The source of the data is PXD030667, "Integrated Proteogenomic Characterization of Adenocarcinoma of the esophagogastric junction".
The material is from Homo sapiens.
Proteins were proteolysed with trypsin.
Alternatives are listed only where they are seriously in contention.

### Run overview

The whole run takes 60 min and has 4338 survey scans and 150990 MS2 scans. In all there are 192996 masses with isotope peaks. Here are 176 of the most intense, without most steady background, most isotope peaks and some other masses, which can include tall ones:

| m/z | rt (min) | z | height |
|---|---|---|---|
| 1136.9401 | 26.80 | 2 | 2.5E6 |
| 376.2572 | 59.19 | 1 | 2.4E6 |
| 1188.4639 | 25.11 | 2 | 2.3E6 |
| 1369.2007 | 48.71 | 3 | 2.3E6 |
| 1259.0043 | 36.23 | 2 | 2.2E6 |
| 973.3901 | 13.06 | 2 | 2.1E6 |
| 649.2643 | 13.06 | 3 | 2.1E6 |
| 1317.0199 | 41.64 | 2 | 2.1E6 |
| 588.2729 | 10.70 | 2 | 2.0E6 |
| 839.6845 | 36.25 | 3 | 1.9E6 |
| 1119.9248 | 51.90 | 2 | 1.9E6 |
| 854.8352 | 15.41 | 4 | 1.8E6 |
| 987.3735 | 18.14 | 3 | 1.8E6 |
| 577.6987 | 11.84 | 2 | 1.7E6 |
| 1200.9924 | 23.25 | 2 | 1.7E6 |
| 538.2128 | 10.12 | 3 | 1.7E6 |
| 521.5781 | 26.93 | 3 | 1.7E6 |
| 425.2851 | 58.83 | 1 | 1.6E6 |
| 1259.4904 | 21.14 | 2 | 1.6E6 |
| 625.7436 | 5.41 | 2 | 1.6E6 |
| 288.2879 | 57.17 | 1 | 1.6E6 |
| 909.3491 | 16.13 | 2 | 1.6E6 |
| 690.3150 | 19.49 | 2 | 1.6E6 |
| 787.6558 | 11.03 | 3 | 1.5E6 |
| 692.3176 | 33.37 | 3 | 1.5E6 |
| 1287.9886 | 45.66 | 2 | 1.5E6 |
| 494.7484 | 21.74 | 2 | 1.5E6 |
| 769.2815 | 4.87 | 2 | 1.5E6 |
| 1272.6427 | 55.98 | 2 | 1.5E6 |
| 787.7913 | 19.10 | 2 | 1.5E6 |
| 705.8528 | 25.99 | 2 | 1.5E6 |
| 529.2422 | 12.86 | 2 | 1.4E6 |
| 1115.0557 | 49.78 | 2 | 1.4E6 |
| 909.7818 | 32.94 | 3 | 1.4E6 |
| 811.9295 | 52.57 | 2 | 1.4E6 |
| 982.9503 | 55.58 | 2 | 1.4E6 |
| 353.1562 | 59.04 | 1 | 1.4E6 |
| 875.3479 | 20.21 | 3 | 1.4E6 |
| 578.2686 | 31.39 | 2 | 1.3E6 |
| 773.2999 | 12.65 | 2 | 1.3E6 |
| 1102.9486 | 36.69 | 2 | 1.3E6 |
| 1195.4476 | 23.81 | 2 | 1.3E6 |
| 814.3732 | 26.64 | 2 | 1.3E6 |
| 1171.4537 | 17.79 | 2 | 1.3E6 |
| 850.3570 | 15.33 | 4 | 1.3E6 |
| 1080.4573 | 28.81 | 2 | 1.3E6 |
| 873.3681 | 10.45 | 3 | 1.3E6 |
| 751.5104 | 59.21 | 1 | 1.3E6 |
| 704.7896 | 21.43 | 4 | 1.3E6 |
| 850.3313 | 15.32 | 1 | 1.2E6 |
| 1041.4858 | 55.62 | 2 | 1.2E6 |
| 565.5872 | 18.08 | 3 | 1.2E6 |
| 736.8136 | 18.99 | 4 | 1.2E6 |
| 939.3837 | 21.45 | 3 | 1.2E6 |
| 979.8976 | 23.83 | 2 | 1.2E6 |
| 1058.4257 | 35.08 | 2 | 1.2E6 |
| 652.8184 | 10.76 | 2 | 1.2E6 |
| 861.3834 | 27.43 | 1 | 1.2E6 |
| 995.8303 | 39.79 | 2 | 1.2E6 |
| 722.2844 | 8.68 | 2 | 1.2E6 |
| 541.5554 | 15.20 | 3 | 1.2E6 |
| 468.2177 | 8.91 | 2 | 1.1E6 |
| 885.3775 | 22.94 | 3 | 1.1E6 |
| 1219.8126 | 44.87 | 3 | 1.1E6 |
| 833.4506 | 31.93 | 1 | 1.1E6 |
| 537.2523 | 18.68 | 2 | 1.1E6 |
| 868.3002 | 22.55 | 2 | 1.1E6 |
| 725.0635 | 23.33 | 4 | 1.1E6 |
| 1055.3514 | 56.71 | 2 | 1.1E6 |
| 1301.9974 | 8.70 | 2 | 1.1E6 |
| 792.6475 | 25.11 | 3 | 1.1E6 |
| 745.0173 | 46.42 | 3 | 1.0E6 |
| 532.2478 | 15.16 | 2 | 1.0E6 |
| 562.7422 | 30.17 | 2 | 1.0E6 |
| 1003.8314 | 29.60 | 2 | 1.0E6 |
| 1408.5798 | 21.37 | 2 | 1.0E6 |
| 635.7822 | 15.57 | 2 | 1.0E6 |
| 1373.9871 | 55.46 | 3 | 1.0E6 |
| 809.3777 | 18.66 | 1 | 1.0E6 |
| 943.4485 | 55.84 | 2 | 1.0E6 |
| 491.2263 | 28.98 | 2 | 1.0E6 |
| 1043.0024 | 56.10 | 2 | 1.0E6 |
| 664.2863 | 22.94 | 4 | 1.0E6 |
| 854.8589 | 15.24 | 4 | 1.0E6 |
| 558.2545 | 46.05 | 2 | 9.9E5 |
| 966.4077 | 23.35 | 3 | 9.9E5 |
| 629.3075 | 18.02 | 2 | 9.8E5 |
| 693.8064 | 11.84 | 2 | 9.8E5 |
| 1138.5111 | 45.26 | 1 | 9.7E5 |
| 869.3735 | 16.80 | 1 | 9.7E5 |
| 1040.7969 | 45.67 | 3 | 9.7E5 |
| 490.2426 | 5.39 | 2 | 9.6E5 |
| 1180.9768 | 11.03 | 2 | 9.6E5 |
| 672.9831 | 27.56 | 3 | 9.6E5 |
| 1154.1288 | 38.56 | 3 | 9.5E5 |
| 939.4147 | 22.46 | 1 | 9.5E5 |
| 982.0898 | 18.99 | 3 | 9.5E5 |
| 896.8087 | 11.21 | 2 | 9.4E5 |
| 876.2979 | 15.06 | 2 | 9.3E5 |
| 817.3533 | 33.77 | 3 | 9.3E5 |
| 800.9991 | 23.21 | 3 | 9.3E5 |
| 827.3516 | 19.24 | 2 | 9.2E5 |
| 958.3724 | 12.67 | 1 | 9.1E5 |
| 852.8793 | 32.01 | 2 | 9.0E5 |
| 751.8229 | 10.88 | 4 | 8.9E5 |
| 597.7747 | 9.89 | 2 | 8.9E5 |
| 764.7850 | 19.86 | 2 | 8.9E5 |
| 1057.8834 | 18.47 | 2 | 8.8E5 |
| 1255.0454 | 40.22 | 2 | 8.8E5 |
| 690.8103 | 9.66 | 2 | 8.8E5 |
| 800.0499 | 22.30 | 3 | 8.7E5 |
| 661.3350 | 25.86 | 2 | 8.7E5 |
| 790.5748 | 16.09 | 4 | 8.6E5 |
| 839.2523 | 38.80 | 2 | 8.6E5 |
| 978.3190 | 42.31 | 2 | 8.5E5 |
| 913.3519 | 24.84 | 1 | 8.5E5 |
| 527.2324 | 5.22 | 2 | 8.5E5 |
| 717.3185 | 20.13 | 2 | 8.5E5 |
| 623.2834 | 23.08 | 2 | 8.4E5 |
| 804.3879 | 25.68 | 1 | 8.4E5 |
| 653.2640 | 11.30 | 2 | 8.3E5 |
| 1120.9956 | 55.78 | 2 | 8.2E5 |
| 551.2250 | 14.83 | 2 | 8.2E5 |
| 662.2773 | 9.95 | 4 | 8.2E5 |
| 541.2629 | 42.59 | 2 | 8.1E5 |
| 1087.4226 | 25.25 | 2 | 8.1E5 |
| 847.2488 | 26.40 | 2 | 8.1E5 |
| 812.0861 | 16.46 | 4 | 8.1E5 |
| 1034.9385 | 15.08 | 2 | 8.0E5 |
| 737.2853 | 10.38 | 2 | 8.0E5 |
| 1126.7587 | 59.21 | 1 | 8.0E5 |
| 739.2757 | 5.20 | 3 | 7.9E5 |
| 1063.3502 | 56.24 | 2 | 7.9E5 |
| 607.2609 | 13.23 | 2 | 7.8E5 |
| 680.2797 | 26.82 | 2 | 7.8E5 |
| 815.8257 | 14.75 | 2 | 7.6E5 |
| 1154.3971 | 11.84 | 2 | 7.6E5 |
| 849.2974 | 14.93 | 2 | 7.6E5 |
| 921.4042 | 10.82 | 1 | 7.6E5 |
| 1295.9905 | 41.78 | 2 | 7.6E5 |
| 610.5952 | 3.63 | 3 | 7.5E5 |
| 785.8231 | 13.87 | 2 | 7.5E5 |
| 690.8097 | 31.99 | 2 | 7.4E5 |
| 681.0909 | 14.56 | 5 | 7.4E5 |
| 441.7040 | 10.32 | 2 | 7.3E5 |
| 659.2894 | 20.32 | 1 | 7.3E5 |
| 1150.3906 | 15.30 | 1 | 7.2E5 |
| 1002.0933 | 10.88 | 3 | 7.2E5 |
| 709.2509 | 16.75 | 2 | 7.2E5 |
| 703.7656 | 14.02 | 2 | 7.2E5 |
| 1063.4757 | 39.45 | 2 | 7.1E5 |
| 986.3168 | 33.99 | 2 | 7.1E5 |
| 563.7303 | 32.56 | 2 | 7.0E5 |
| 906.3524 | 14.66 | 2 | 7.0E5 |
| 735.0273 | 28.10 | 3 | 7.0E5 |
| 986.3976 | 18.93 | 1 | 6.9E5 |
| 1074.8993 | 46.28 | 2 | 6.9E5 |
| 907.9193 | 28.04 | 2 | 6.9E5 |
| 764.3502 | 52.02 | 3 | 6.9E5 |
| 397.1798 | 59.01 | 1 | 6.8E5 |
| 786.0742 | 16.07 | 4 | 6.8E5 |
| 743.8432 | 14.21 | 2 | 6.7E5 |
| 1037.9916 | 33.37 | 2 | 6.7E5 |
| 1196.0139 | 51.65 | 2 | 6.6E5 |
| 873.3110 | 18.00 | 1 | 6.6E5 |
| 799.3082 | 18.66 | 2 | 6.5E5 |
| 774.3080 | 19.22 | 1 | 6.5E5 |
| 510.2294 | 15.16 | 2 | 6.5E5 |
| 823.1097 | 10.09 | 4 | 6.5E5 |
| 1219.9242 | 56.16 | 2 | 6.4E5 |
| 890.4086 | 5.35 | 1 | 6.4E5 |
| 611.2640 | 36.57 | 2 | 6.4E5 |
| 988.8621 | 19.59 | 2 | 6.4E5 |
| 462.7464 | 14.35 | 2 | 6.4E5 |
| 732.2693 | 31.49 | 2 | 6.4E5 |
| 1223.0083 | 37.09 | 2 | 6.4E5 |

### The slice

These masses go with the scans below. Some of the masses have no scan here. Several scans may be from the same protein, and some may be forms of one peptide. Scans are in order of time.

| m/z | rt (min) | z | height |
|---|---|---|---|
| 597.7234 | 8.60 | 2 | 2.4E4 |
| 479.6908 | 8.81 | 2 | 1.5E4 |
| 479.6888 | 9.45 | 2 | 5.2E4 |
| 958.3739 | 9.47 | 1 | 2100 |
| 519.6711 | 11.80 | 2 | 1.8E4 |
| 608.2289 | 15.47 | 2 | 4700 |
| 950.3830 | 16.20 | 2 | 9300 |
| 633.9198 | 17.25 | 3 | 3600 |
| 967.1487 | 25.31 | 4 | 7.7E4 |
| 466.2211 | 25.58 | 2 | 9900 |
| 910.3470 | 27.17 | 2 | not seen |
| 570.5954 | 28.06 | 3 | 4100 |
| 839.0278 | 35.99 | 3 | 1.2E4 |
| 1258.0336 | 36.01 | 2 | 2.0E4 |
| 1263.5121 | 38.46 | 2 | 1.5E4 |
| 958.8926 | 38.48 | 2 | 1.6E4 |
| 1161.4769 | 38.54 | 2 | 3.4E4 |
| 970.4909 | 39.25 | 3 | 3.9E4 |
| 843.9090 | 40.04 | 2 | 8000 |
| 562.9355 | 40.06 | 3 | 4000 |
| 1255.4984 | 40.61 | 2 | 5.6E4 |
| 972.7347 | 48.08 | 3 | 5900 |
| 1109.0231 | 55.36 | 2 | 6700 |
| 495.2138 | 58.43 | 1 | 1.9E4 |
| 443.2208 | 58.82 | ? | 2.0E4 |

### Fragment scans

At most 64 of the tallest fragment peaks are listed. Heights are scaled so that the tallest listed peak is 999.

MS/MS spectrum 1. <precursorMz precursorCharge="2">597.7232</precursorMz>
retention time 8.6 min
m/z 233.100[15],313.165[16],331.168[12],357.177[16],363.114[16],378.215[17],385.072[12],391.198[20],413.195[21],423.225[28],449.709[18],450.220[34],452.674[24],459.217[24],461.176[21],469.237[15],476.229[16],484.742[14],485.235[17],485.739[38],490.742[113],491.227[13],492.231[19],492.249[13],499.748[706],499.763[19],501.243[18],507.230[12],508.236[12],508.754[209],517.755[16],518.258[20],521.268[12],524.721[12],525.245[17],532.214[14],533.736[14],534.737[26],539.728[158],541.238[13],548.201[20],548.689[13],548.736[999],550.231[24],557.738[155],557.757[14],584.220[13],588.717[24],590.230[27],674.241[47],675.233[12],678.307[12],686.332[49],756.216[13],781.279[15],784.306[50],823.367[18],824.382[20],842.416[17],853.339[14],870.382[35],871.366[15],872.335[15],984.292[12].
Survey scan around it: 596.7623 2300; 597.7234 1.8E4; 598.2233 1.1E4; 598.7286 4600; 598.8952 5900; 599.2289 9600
Hits:
1. RSS(ph)HGS(ph)FTR, probability 75%
2. RS(ph)SHGS(ph)FTR, probability 10%
3. RSS(ph)HGSFT(ph)R, probability 10%
Localization is not certain.
Ion assignments (top candidate):
| m/z | ion |
|---|---|
| 548.736 | prec-H3PO4^2 |
| 784.306 | y6 |
| 686.332 | y6-H3PO4 |
| 674.241 | b6-H3PO4 |
| 450.220 | b4-H3PO4 |
| 590.230 | y4 |
| 588.717 | prec-H2O^2 |
| 548.201 | b4 |
| 313.165 | b3-H3PO4 |
| 853.339 | y7-H3PO4 |
| 492.249 | y4-H3PO4 |

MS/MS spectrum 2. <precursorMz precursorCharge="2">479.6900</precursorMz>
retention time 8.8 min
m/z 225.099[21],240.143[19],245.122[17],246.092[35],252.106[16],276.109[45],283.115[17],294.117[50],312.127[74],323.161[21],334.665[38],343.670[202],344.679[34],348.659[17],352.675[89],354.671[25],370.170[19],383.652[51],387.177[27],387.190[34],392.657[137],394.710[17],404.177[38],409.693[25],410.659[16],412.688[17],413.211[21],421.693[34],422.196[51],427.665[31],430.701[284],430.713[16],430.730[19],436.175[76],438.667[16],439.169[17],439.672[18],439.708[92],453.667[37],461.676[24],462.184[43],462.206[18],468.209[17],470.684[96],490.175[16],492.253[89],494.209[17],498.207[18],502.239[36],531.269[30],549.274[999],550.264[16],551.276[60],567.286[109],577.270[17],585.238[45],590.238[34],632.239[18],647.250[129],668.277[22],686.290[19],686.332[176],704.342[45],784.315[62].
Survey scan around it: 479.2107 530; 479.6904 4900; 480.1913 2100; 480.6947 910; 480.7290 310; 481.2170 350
Hits:
1. SSHGS(ph)FTR, probability 65%
2. SSHGSFT(ph)R, probability 30%
Localization is not certain.
Ion assignments (top candidate):
| m/z | ion |
|---|---|
| 549.274 | y5-H3PO4 |
| 430.701 | prec-H3PO4^2 |
| 343.670 | y6-H3PO4^2 |
| 686.332 | y6-H3PO4 |
| 392.657 | y6^2 |
| 647.250 | y5 |
| 470.684 | prec-H2O^2 |
| 492.253 | y4-H3PO4 |
| 436.175 | y7^2 |
| 312.127 | b3 |
| 784.315 | y6 |
| 383.652 | y6-H2O^2 |
| 294.117 | b3-H2O |
| 585.238 | b6-H3PO4 |
| 590.238 | y4 |
| 387.190 | y7-H3PO4^2 |
| 427.665 | y7-NH3^2 |
| 225.099 | int. SH |
| 686.290 | b7-H3PO4 |

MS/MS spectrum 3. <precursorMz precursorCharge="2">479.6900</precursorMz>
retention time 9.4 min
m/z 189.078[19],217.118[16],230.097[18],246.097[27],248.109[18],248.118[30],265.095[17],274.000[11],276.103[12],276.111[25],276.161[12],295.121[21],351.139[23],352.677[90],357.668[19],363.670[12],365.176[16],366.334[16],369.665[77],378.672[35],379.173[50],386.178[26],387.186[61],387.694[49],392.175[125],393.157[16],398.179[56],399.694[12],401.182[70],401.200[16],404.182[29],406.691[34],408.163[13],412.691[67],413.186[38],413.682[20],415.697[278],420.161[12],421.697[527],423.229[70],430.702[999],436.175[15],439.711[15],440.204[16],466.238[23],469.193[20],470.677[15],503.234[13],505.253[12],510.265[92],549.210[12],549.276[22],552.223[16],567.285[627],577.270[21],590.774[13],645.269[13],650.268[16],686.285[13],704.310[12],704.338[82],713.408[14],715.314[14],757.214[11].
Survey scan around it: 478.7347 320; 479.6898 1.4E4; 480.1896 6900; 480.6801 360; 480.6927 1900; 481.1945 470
Hits:
1. SS(ph)HGSFTR, probability 95%
Ion assignments:
| m/z | ion |
|---|---|
| 430.702 | prec-H3PO4^2 |
| 567.285 | y5 |
| 510.265 | y4 |
| 352.677 | y6^2 |
| 704.338 | y6 |
| 423.229 | y3 |
| 387.186 | y7-H3PO4^2 |
| 351.139 | b4-H3PO4 |
| 549.276 | y5-H2O |
| 470.677 | prec-H2O^2 |
| 436.175 | y7^2 |
| 686.285 | b7-H3PO4 |
| 276.161 | y2 |

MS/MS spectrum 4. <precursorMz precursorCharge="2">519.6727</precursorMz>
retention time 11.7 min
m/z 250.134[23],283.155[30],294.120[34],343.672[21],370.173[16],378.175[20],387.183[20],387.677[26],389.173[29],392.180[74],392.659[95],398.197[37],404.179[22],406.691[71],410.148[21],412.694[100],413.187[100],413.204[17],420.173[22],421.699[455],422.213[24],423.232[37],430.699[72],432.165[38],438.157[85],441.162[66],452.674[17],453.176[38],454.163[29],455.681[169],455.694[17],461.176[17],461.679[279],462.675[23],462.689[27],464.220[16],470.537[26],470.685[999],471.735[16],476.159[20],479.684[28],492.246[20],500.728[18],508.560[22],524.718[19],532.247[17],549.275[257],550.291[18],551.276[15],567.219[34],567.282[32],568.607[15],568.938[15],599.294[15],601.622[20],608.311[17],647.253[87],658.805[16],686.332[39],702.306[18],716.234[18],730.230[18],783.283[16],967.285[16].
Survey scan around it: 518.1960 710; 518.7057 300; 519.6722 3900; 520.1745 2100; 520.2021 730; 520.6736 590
Against scan 3, the neutral mass is about 79.97 Da heavier. Shared peaks include that scan's y3. Shifted by that mass, divided by the ion's charge: scan 3's y5 to 647.253, y6^2 to 392.659, y7^2 to 476.159.
Hits:
1. SS(ph)HGS(ph)FTR, probability 55%
2. S(ph)SHGS(ph)FTR, probability 35%
Localization is not certain.
Ion assignments (top candidate):
| m/z | ion |
|---|---|
| 470.685 | prec-H3PO4^2 |
| 549.275 | y5-H3PO4 |
| 392.659 | y6^2 |
| 647.253 | y5 |
| 686.332 | y6-H3PO4 |
| 423.232 | y3 |
| 294.120 | b3-H3PO4 |
| 343.672 | y6-H3PO4^2 |
| 476.159 | y7^2 |

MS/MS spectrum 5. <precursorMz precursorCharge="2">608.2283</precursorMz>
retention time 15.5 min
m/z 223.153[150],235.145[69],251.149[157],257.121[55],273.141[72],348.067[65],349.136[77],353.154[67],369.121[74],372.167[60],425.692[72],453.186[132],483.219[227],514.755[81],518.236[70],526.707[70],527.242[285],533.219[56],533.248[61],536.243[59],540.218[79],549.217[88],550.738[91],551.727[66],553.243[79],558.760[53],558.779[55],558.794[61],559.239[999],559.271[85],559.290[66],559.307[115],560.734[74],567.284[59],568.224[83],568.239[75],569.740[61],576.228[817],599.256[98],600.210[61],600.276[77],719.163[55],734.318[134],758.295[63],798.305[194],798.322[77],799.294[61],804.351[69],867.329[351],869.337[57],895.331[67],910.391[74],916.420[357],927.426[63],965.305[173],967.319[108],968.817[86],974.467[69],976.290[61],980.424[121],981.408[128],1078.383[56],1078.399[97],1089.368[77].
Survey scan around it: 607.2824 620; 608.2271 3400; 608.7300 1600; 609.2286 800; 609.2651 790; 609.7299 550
Hits:
1. HLS(ph)SEEMM(ox)R, probability 55%
2. HLS(ph)SEEM(ox)MR, probability 45%
Localization is not certain.
Ion assignments (top candidate):
| m/z | ion |
|---|---|
| 559.239 | prec-H3PO4^2 |
| 576.228 | prec-CH4SO^2 |
| 867.329 | y7-H3PO4 |
| 798.305 | y6 |
| 965.305 | y7 |
| 251.149 | b2 |
| 223.153 | a2 |
| 453.186 | y3 |
| 980.424 | y8-H3PO4 |
| 1078.399 | y8 |
| 518.236 | y4-CH4SO |
| 536.243 | b5-H3PO4 |

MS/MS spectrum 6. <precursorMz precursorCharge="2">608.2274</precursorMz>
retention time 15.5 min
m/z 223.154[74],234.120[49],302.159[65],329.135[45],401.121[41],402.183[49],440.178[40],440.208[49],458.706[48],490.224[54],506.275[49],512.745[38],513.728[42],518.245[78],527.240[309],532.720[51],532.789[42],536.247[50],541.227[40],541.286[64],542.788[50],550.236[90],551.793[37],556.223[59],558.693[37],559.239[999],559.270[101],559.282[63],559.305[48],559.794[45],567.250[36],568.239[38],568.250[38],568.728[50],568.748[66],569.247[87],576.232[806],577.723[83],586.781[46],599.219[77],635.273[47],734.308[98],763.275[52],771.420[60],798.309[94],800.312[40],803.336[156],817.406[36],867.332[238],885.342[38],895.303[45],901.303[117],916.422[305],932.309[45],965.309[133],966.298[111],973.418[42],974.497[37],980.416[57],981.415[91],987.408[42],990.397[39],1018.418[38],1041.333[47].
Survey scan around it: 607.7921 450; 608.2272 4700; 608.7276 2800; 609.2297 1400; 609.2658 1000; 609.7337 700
Hits:
1. HLS(ph)SEEM(ox)MR, probability 50%
2. HLS(ph)SEEMM(ox)R, probability 45%
Localization is not certain.
Ion assignments (top candidate):
| m/z | ion |
|---|---|
| 559.239 | prec-H3PO4^2 |
| 576.232 | prec-CH4SO^2 |
| 867.332 | y7-H3PO4 |
| 965.309 | y7 |
| 798.309 | y6 |
| 599.219 | prec-H2O^2 |
| 223.154 | a2 |
| 980.416 | y8-H3PO4 |
| 763.275 | b6 |
| 536.247 | b5-H3PO4 |
| 1041.333 | b8 |

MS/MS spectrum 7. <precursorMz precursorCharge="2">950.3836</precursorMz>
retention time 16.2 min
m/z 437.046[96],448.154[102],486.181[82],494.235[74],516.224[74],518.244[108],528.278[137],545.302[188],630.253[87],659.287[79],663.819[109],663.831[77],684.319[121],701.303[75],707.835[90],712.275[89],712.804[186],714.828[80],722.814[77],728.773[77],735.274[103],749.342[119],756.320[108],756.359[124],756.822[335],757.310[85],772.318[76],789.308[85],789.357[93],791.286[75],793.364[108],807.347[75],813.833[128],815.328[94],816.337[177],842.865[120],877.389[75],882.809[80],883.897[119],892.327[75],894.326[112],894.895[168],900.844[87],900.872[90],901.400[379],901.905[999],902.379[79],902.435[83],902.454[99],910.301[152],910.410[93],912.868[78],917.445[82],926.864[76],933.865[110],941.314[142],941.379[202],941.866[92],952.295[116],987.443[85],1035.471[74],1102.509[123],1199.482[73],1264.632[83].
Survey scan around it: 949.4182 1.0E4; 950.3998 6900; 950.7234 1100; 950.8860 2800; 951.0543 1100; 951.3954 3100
Hits:
1. GTDDSPKDS(ph)QEDLQER, probability 90%
Ion assignments:
| m/z | ion |
|---|---|
| 901.400 | prec-H3PO4^2 |
| 941.379 | prec-H2O^2 |
| 545.302 | y4 |
| 712.804 | y11^2 |
| 816.337 | b8 |
| 528.278 | y4-NH3 |
| 813.833 | y13^2 |
| 663.819 | y11-H3PO4^2 |
| 756.320 | y12^2 |
| 941.866 | prec-NH3^2 |
| 912.868 | y15-H2O^2 |
| 701.303 | b7 |

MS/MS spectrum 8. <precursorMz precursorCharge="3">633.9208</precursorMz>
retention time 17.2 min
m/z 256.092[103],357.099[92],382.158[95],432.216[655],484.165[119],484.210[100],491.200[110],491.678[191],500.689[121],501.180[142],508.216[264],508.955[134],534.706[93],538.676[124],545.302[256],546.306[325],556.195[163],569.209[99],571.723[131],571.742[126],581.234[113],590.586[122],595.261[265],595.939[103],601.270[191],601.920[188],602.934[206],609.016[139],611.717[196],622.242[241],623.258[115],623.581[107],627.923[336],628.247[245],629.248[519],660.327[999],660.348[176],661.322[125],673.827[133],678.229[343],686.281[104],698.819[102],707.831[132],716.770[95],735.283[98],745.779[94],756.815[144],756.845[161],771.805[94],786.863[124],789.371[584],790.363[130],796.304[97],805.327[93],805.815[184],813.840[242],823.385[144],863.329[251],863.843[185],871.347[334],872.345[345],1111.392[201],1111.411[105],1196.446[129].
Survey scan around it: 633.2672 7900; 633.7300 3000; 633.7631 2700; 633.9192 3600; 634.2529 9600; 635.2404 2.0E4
Hits:
1. GTDDS(ph)PKDSQEDLQER, probability 50%
2. GTDDSPKDS(ph)QEDLQER, probability 40%
Localization is not certain.
Ion assignments (top candidate):
| m/z | ion |
|---|---|
| 660.327 | y5 |
| 432.216 | y3 |
| 789.371 | y6 |
| 629.248 | b12-H3PO4^2 |
| 678.229 | b12^2 |
| 627.923 | prec-H2O^3 |
| 871.347 | y14^2 |
| 545.302 | y4 |
| 863.329 | b15^2 |
| 628.247 | prec-NH3^3 |
| 813.840 | y13^2 |
| 1111.392 | b10 |
| 611.717 | b11-H2O^2 |
| 601.270 | prec-H3PO4^3 |
| 556.195 | b10^2 |
| 571.742 | b11-H3PO4^2 |
| 581.234 | y14^3 |
| 256.092 | b3-H2O |
| 805.327 | y13-NH3^2 |

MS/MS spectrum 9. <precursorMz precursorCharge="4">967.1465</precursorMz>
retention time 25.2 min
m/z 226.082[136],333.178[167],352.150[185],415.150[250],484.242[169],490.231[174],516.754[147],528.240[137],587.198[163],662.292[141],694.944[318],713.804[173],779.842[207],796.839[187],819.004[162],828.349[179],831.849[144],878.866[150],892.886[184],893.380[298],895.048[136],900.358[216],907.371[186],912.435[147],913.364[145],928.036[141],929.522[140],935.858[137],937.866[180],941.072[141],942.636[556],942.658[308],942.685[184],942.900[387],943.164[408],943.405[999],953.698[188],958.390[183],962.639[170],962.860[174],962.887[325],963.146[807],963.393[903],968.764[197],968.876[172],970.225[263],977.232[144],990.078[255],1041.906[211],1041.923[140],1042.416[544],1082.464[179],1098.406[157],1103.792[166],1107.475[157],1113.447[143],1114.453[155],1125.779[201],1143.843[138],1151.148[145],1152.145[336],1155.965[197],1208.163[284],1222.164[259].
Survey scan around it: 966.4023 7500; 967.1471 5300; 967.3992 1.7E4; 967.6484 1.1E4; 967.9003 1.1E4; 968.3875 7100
Hits:
1. NEGNLENEGKPEDEVEPDDEGKS(ph)DEEEKPDVEGK, probability 60%
Ion assignments:
| m/z | ion |
|---|---|
| 963.393 | prec-NH3^4+2i |
| 963.146 | prec-NH3^4+i |
| 962.887 | prec-NH3^4 |
| 694.944 | y18^3 |
| 942.658 | prec-H3PO4^4 |
| 1208.163 | y32^3 |
| 415.150 | b4 |
| 900.358 | b8 |
| 1155.965 | y20^2 |
| 713.804 | b13^2 |
| 962.639 | prec-H2O^4 |
| 333.178 | y3 |
| 1151.148 | y30^3 |
| 1113.447 | y29^3 |
| 1041.923 | y18^2 |
| 528.240 | b5 |
| 935.858 | y16^2 |
| 226.082 | b2-H2O |

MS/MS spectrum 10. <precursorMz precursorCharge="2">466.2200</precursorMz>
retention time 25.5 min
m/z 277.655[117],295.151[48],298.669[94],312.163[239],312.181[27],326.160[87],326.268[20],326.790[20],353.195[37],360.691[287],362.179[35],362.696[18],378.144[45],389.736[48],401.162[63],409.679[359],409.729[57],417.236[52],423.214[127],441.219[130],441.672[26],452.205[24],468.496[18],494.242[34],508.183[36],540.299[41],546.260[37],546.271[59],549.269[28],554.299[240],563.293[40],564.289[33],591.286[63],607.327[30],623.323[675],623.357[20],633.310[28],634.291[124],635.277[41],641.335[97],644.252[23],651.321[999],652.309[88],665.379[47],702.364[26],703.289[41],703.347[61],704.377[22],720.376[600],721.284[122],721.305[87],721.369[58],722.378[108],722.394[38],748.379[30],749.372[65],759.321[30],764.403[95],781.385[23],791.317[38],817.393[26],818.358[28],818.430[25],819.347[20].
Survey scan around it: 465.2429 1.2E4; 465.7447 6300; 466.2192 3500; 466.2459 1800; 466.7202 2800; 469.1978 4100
Hits:
1. LPS(ph)LEHR, probability 99%
Ion assignments:
| m/z | ion |
|---|---|
| 623.323 | y5-H3PO4 |
| 720.376 | y6-H3PO4 |
| 409.679 | y6^2 |
| 360.691 | y6-H3PO4^2 |
| 554.299 | y4 |
| 312.163 | y5-H3PO4^2 |
| 441.219 | y3 |
| 423.214 | y3-H2O |
| 277.655 | y4^2 |
| 721.305 | y5 |
| 401.162 | y6-NH3^2 |
| 417.236 | prec-H3PO4^2 |
| 295.151 | y2-NH3 |
| 378.144 | b3 |
| 703.289 | y5-H2O |
| 818.358 | y6 |
| 312.181 | y2 |

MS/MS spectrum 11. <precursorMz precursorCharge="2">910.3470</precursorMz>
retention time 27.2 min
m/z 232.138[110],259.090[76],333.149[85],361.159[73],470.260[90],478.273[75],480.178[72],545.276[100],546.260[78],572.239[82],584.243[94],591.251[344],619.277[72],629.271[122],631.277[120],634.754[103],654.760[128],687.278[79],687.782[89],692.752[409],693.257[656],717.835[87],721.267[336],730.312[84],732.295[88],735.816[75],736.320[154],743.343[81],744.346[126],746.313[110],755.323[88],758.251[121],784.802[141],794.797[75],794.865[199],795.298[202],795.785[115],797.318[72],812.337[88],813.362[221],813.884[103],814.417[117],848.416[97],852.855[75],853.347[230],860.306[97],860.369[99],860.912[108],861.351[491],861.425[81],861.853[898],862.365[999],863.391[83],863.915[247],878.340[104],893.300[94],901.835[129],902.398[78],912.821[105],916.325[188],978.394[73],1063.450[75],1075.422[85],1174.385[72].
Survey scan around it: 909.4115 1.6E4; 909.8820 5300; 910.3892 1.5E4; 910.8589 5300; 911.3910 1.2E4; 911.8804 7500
Hits:
1. SGSFGPGGPC(cam)GTS(ph)PM(ox)DGR, probability 98%
Ion assignments:
| m/z | ion |
|---|---|
| 861.853 | prec-H3PO4^2+i |
| 693.257 | y13^2+i |
| 861.351 | prec-H3PO4^2 |
| 692.752 | y13^2 |
| 591.251 | y5 |
| 721.267 | y14^2 |
| 795.298 | y7-CH4SO |
| 916.325 | y8 |
| 901.835 | prec-NH3^2 |
| 744.346 | b9 |
| 629.271 | b8-H2O |
| 758.251 | y6 |
| 232.138 | y2 |
| 878.340 | prec-CH4SO^2 |
| 1075.422 | y10-H3PO4 |
| 572.239 | b7-H2O |
| 794.797 | y15^2 |
| 978.394 | y9-H3PO4 |

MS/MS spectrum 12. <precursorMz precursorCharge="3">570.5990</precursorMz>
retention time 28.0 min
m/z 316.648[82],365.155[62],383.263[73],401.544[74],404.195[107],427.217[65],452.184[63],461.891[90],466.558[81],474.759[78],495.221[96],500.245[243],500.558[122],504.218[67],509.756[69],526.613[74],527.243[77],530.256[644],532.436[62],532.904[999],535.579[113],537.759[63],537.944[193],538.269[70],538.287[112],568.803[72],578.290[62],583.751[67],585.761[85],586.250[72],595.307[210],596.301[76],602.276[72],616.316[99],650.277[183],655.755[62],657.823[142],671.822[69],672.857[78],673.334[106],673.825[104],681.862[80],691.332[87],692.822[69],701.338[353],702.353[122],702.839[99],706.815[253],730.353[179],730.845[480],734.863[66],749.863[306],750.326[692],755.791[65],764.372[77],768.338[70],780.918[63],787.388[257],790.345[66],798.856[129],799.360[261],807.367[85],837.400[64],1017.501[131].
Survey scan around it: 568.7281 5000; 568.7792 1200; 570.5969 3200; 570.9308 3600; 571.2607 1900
Hits:
1. LPSLEHRDS(ph)PWHR, probability 99%
Ion assignments:
| m/z | ion |
|---|---|
| 532.904 | y12^3 |
| 750.326 | y11^2 |
| 701.338 | y11-H3PO4^2 |
| 749.863 | y12-H3PO4^2 |
| 706.815 | y10^2 |
| 595.307 | y4 |
| 537.944 | prec-H3PO4^3 |
| 650.277 | y9^2 |
| 657.823 | y10-H3PO4^2 |
| 1017.501 | b9-H3PO4 |
| 798.856 | y12^2 |
| 500.558 | y11^3 |
| 585.761 | y8^2 |
| 768.338 | b12^2 |
| 790.345 | y12-NH3^2 |
| 427.217 | int. PSLE |
| 578.290 | y4-NH3 |

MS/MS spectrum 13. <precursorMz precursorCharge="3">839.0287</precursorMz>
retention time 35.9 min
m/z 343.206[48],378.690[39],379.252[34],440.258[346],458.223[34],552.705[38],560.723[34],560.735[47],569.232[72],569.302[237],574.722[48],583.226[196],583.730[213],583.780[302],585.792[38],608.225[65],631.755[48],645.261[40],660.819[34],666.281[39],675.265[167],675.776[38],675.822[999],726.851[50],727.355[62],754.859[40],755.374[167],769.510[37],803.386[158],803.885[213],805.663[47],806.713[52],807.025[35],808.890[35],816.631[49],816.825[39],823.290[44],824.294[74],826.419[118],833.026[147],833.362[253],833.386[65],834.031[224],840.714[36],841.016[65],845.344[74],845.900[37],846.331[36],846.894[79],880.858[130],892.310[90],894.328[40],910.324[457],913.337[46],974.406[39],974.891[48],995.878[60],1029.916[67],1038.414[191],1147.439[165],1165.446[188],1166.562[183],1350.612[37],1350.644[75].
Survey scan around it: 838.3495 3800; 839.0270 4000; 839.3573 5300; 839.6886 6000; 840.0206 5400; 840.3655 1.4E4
Hits:
1. RPSADS(ph)ESPGTPSPDGAAWEPPAR, probability 45%
2. RPS(ph)ADSESPGTPSPDGAAWEPPAR, probability 45%
Localization is not certain.
Ion assignments (top candidate):
| m/z | ion |
|---|---|
| 675.822 | y13^2 |
| 910.324 | b8 |
| 440.258 | y4 |
| 583.780 | y11^2 |
| 833.362 | prec-NH3^3 |
| 569.302 | y5 |
| 803.885 | y16^2+i |
| 583.730 | b11^2+i |
| 583.226 | b11^2 |
| 1038.414 | b20^2 |
| 1165.446 | b11 |
| 1166.562 | y11 |
| 755.374 | y6 |
| 675.265 | b13^2 |
| 1147.439 | b11-H2O |
| 803.386 | y16^2 |
| 833.026 | prec-H2O^3 |
| 880.858 | b18^2 |
| 826.419 | y7 |
| 892.310 | b8-H2O |
| 846.894 | y17^2 |
| 1350.644 | y13 |
| 845.344 | b17^2 |
| 1029.916 | b20-NH3^2 |
| 343.206 | y3 |
| 631.755 | b12^2 |
| 574.722 | b11-NH3^2 |
| 823.290 | b7 |
| 754.859 | y15^2 |

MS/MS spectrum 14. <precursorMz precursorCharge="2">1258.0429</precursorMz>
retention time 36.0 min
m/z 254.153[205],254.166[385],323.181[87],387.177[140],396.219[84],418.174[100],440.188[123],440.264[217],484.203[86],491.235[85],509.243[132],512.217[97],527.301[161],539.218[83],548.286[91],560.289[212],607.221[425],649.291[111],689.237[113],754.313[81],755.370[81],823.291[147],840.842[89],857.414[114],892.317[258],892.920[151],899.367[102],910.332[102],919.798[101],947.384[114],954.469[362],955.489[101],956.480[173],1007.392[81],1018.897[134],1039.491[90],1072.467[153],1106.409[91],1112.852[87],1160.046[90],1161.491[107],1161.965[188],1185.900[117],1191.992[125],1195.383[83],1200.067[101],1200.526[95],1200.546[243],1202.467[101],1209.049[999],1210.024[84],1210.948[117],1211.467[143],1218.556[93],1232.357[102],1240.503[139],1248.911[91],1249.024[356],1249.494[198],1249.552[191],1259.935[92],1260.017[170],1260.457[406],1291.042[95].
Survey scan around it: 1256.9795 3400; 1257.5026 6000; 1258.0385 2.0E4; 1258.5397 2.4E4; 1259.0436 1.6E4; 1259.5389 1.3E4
Hits:
1. RPS(ph)ADSESPGTPSPDGAAWEPPAR, probability 90%
Ion assignments:
| m/z | ion |
|---|---|
| 1209.049 | prec-H3PO4^2 |
| 607.221 | b5 |
| 254.166 | b2 |
| 954.469 | y9 |
| 1249.024 | prec-H2O^2 |
| 892.317 | b8-H2O |
| 440.264 | y4 |
| 1249.552 | prec-NH3^2 |
| 1161.965 | b23-H2O^2 |
| 823.291 | b7 |
| 509.243 | b5-H3PO4 |
| 910.332 | b8 |
| 323.181 | b3-H3PO4 |
| 755.370 | y6 |
| 1007.392 | b9 |

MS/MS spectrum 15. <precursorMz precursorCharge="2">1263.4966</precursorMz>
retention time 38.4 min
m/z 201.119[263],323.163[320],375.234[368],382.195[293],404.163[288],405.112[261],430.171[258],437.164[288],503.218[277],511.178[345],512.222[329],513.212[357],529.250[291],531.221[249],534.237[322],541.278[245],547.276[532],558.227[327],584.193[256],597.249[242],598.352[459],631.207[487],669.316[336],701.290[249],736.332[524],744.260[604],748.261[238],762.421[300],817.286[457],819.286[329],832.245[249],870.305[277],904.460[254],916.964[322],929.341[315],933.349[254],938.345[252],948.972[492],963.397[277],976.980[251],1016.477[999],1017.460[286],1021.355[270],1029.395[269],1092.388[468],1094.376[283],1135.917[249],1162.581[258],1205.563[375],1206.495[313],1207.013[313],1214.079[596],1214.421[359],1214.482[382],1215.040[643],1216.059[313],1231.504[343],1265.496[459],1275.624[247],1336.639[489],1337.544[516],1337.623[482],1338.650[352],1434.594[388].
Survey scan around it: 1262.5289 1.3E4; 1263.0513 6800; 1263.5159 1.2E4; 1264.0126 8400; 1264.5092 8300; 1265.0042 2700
Hits:
1. M(ox)GAQQDDGSDAPPGS(ph)PDWAGDVTR, probability 90%
Ion assignments:
| m/z | ion |
|---|---|
| 1016.477 | y9 |
| 744.260 | b7-H2O |
| 547.276 | y5 |
| 1337.544 | y12 |
| 1336.639 | y13-H3PO4 |
| 631.207 | int. PPGS(ph)PD |
| 1092.388 | b11 |
| 1434.594 | y13 |
| 375.234 | y3 |
| 819.286 | b8 |
| 404.163 | b4 |
| 1021.355 | b10 |
| 430.171 | int. DWAG |

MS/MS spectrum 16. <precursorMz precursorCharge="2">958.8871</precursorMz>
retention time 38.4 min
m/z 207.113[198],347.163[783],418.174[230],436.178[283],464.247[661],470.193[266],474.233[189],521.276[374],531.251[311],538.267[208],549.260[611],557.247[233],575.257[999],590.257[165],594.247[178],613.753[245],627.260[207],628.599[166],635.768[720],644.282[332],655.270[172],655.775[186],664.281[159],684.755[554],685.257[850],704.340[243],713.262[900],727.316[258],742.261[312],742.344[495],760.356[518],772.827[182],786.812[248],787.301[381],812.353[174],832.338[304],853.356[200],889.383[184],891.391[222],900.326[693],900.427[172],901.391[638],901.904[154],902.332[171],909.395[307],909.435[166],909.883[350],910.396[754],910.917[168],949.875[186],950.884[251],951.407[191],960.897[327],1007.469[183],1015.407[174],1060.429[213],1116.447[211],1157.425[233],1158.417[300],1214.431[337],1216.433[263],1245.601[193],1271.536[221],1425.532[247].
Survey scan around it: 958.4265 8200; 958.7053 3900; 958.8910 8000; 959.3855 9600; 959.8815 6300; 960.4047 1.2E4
Hits:
1. LSGSFGPGGPC(cam)GTS(ph)PMDGR, probability 99%
Ion assignments:
| m/z | ion |
|---|---|
| 575.257 | y5 |
| 713.262 | y14^2 |
| 685.257 | y13^2+i |
| 347.163 | y3 |
| 635.768 | y13-H3PO4^2 |
| 900.326 | y8 |
| 549.260 | b6 |
| 684.755 | y13^2 |
| 760.356 | b9 |
| 742.344 | b9-H2O |
| 909.883 | prec-H3PO4^2 |
| 1214.431 | y11 |
| 644.282 | y6-H3PO4 |
| 742.261 | y6 |
| 531.251 | b6-H2O |
| 786.812 | y15^2 |
| 1425.532 | y14 |
| 557.247 | y5-H2O |
| 1157.425 | y10 |
| 1116.447 | y11-H3PO4 |
| 853.356 | y18-H3PO4^2 |
| 474.233 | b5-H2O |
| 949.875 | prec-H2O^2 |
| 902.332 | y18^2 |
| 664.281 | y14-H3PO4^2 |

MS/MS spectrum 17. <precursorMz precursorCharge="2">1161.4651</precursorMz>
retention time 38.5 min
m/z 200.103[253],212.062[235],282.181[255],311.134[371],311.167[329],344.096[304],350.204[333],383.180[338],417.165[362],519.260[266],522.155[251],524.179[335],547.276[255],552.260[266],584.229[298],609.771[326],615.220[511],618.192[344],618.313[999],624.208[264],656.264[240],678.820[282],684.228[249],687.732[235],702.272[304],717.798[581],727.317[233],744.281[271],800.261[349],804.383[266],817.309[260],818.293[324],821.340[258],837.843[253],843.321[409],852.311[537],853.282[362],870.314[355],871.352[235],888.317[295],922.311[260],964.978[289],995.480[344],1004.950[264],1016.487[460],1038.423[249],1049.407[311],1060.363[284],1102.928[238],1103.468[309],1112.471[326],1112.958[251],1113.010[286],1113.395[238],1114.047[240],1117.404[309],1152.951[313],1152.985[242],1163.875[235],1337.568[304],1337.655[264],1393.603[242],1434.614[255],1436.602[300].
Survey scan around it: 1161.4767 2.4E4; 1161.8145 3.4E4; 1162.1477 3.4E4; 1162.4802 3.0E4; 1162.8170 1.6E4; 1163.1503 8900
Compared with scan 15, the neutral mass is about 204.06 Da lighter. Shared peaks include scan 15's y5, y9, y12 and y13. Shifted by that mass: scan 15's b4 to 200.103 (b2 here), b10 to 817.309 (b8 here), b11 to 888.317 (b9 here).
Hits:
1. AQQDDGSDAPPGS(ph)PDWAGDVTR, probability 65%
Ion assignments:
| m/z | ion |
|---|---|
| 618.313 | y6 |
| 717.798 | y13^2 |
| 1016.487 | y9 |
| 311.134 | b3-NH3 |
| 870.314 | b9-H2O |
| 800.261 | b8-NH3 |
| 1112.471 | prec-H3PO4^2 |
| 1152.951 | prec-NH3^2 |
| 702.272 | b7 |
| 1337.568 | y12 |
| 888.317 | b9 |
| 817.309 | b8 |
| 547.276 | y5 |
| 1434.614 | y13 |
| 200.103 | b2 |

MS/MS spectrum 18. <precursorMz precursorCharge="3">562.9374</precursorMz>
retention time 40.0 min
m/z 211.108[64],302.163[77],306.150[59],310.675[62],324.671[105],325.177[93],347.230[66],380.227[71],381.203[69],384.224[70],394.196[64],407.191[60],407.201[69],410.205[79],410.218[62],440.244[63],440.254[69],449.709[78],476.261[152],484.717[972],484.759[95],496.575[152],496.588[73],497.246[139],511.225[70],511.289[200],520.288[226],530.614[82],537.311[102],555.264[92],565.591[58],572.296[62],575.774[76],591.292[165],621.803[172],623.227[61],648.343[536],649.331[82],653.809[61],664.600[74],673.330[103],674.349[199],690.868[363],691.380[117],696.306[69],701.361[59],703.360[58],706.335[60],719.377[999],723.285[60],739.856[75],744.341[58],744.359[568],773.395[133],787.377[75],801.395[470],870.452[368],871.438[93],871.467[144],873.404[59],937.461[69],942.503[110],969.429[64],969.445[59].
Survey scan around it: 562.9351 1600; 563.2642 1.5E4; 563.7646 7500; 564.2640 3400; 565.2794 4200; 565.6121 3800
Hits:
1. AHPTLQAPS(ph)LEDVTK, probability 99%
Ion assignments:
| m/z | ion |
|---|---|
| 719.377 | b7 |
| 484.717 | y8^2 |
| 648.343 | b6 |
| 870.452 | y8-H3PO4 |
| 690.868 | y13-H3PO4^2 |
| 520.288 | b5 |
| 621.803 | b12-H3PO4^2 |
| 591.292 | y5 |
| 773.395 | y7-H3PO4 |
| 691.380 | a7 |
| 324.671 | b6^2 |
| 739.856 | y13^2 |
| 511.225 | y9-H2O^2 |
| 407.201 | b4 |
| 347.230 | y3 |
| 440.244 | int. PTLQ |
| 306.150 | b3 |
| 701.361 | b7-H2O |

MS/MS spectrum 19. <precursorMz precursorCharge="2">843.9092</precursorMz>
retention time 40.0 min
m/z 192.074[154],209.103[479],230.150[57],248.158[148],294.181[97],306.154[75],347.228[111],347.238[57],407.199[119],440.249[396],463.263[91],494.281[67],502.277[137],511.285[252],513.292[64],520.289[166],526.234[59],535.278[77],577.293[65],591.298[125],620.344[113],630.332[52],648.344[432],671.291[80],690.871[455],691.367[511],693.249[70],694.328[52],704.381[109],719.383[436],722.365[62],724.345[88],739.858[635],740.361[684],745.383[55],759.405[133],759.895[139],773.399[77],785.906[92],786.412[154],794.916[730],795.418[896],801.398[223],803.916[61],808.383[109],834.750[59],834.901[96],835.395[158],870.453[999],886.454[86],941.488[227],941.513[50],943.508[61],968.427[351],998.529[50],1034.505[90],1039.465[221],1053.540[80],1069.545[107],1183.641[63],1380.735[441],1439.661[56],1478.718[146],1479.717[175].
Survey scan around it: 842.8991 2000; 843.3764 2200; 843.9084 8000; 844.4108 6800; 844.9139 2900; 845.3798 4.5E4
Same neutral mass as scan 18, at another charge and at about the same time. Shared peaks include that scan's b3, b4, b5, b6, b7, y3, y5 and y13^2.
Hits:
1. AHPTLQAPS(ph)LEDVTK, probability 99%
Ion assignments:
| m/z | ion |
|---|---|
| 870.453 | y8-H3PO4 |
| 795.418 | prec-H3PO4^2+i |
| 794.916 | prec-H3PO4^2 |
| 740.361 | y13^2+i |
| 739.858 | y13^2 |
| 691.367 | y13-H3PO4^2+i |
| 209.103 | b2 |
| 690.871 | y13-H3PO4^2 |
| 1380.735 | y13-H3PO4 |
| 719.383 | b7 |
| 648.344 | b6 |
| 440.249 | int. PTLQ |
| 968.427 | y8 |
| 511.285 | int. PTLQA |
| 941.488 | y9-H3PO4 |
| 1039.465 | y9 |
| 1479.717 | y13+i |
| 520.289 | b5 |
| 835.395 | prec-NH3^2 |
| 248.158 | y2 |
| 1478.718 | y13 |
| 502.277 | b5-H2O |
| 759.405 | y14-H3PO4^2 |
| 591.298 | y5 |
| 407.199 | b4 |
| 347.228 | y3 |
| 808.383 | y14^2 |
| 704.381 | y6 |
| 1069.545 | y10-H3PO4 |
| 834.901 | prec-H2O^2 |
| 773.399 | y7-H3PO4 |
| 535.278 | y10-H3PO4^2 |
| 306.154 | b3 |
| 230.150 | y2-H2O |
| 1439.661 | b13 |
| 630.332 | b6-H2O |
| 998.529 | b10-H3PO4 |

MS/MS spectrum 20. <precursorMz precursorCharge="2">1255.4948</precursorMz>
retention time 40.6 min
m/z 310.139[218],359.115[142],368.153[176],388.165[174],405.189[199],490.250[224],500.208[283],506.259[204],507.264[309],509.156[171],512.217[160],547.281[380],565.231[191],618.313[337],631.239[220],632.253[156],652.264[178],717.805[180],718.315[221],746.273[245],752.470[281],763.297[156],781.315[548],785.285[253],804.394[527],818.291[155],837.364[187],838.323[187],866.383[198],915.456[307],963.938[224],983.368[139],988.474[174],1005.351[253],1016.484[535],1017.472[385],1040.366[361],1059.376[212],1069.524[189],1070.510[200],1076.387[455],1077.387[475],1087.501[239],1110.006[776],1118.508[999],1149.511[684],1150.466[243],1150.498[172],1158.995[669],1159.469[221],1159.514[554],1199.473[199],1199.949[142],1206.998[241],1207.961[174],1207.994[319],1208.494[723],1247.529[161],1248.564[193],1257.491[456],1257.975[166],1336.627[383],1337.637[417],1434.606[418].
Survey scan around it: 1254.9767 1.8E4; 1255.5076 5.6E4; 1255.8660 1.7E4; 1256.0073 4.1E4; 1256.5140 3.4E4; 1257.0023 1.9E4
Against scan 15, the neutral mass is about 16.00 Da lighter. Shared peaks include that scan's y5, y9 and y13. Shifted by that mass: that scan's b4 to 388.165, b10 to 1005.351, b11 to 1076.387.
Hits:
1. MGAQQDDGSDAPPGS(ph)PDWAGDVTR, probability 90%
Ion assignments:
| m/z | ion |
|---|---|
| 1016.484 | y9 |
| 804.394 | y7 |
| 1077.387 | b11+i |
| 1076.387 | b11 |
| 1434.606 | y13 |
| 1337.637 | y13-H3PO4+i |
| 1336.627 | y13-H3PO4 |
| 547.281 | y5 |
| 618.313 | y6 |
| 1005.351 | b10 |
| 785.285 | b8-H2O |
| 746.273 | b7 |
| 490.250 | y4 |
| 631.239 | b6 |
| 1059.376 | b11-NH3 |
| 717.805 | y13^2 |
| 388.165 | b4 |
| 359.115 | int. QDD |

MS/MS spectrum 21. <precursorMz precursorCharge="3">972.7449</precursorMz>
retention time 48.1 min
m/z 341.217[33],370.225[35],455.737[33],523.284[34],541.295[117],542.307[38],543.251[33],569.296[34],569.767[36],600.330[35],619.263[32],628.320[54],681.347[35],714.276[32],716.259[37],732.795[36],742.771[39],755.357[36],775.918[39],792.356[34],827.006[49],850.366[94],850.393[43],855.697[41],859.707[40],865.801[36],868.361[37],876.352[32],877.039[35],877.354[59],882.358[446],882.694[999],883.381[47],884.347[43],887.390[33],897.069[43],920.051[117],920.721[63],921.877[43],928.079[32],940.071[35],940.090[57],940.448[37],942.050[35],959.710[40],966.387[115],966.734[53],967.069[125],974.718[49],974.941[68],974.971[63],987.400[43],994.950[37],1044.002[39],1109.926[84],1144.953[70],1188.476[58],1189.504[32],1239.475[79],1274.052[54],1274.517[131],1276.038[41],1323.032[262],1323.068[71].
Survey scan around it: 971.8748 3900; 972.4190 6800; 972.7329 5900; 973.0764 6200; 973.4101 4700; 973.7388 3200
Hits:
1. TGLPATSAMDEGLTSGHSDWSVGSEES(ph)K, probability 30%
2. TGLPATSAMDEGLTSGHSDWSVGS(ph)EESK, probability 25%
3. TGLPATSAMDEGLTSGHSDWS(ph)VGSEESK, probability 20%
4. TGLPATSAMDEGLTSGHS(ph)DWSVGSEESK, probability 10%
Localization is not certain.
Ion assignments (top candidate):
| m/z | ion |
|---|---|
| 882.694 | y25^3+i |
| 882.358 | y25^3 |
| 1323.032 | y25^2 |
| 1274.517 | y24^2 |
| 967.069 | prec-NH3^3 |
| 541.295 | b6 |
| 920.051 | y26^3 |
| 1144.953 | y21^2 |
| 1188.476 | y22^2 |
| 940.090 | prec-H3PO4^3 |
| 628.320 | b7 |
| 1274.052 | y25-H3PO4^2 |
| 966.734 | prec-H2O^3 |
| 884.347 | y8-H2O |
| 921.877 | y17^2 |
| 716.259 | y6 |
| 600.330 | a7 |
| 681.347 | b8-H2O |
| 523.284 | b6-H2O |
| 714.276 | y12^2 |

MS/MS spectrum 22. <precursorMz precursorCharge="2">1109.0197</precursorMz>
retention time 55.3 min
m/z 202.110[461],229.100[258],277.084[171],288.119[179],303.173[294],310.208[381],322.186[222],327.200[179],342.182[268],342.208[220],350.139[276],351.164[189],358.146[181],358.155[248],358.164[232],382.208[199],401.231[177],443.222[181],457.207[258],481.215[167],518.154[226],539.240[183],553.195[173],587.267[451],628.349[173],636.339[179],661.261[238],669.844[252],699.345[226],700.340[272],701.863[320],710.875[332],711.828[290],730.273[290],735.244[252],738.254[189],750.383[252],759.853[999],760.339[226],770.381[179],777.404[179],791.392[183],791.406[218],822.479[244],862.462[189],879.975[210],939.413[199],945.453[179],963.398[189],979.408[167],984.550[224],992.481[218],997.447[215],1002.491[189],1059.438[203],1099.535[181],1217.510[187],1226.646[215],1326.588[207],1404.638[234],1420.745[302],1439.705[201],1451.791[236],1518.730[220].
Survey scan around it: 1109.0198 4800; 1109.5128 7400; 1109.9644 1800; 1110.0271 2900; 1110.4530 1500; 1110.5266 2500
Hits:
1. EVEPMLPPSSS(ph)EPILVEQR, probability 30%
2. EVEPMLPPSS(ph)SEPILVEQR, probability 15%
3. EVEPMLPPS(ph)SSEPILVEQR, probability 15%
Localization is not certain.
Ion assignments (top candidate):
| m/z | ion |
|---|---|
| 710.875 | y13-H3PO4^2 |
| 1420.745 | y13-H3PO4 |
| 303.173 | y2 |
| 1404.638 | y12-NH3 |
| 358.164 | b3 |
| 699.345 | b6 |
| 1518.730 | y13 |
| 1226.646 | y11-H3PO4 |

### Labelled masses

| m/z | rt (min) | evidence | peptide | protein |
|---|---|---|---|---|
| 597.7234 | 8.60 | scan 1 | RSS(ph)HGS(ph)FTR (site uncertain) | ARHGEF17 |
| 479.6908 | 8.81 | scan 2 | SSHGS(ph)FTR (site uncertain) | ARHGEF17 |
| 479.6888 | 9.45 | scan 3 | SS(ph)HGSFTR | ARHGEF17 |
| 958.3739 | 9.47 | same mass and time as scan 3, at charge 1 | SS(ph)HGSFTR | ARHGEF17 |
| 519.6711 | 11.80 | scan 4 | SS(ph)HGS(ph)FTR (site uncertain) | ARHGEF17 |
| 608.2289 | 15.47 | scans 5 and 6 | HLS(ph)SEEMM(ox)R (site uncertain) | TCEAL3 (or a close relative) |
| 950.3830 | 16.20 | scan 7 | GTDDSPKDS(ph)QEDLQER | TCEAL3 (or a close relative) |
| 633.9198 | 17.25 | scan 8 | GTDDS(ph)PKDSQEDLQER (site uncertain) | TCEAL3 (or a close relative) |
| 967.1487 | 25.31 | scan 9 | NEGNLENEGKPEDEVEPDDEGKS(ph)DEEEKPDVEGK (uncertain) | TCEAL3, if the peptide is right |
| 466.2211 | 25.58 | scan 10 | LPS(ph)LEHR | ARHGEF17 |
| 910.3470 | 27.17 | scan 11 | SGSFGPGGPC(cam)GTS(ph)PM(ox)DGR | ARHGEF17 |
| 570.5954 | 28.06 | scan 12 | LPSLEHRDS(ph)PWHR | ARHGEF17 |
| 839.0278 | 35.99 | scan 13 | RPSADS(ph)ESPGTPSPDGAAWEPPAR (site uncertain) | ARHGEF17 |
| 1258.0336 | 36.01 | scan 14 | RPS(ph)ADSESPGTPSPDGAAWEPPAR | ARHGEF17 |
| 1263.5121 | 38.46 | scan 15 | M(ox)GAQQDDGSDAPPGS(ph)PDWAGDVTR | ARHGEF17 |
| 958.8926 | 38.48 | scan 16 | LSGSFGPGGPC(cam)GTS(ph)PMDGR | ARHGEF17 |
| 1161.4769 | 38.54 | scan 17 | AQQDDGSDAPPGS(ph)PDWAGDVTR (uncertain) | ARHGEF17, if the peptide is right |
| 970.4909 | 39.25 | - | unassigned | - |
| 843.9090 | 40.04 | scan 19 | AHPTLQAPS(ph)LEDVTK | ARHGEF17 |
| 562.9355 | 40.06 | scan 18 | AHPTLQAPS(ph)LEDVTK | ARHGEF17 |
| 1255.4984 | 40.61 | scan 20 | MGAQQDDGSDAPPGS(ph)PDWAGDVTR | ARHGEF17 |
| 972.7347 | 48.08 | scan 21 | TGLPATSAMDEGLTSGHSDWSVGSEES(ph)K (site uncertain) | ARHGEF17 |
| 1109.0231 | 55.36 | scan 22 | EVEPMLPPSSS(ph)EPILVEQR (only a guess) | ARHGEF17, if the peptide is right |
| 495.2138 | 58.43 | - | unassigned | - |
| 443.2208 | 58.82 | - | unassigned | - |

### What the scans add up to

- Scans 1, 2, 3, 4, 10, 11, 12, 13, 14, 15, 16, 18, 19, 20 and 21: 10 peptides of Rho guanine nucleotide exchange factor 17 (ARHGEF17, Q96PE2). These scans cover residues 140-163, 605-628, 767-794, 994-1008, 1693-1711, 1715-1723 and 2003-2015 of its 2063 residues. Scans 17 and 22 may belong here too.
- Scans 5, 6, 7 and 8: 2 peptides of Transcription elongation factor A protein-like 3 (TCEAL3, Q969E4). These scans cover residues 117-141 of its 200 residues. Each could also come from a close relative. Scan 9 may belong here too.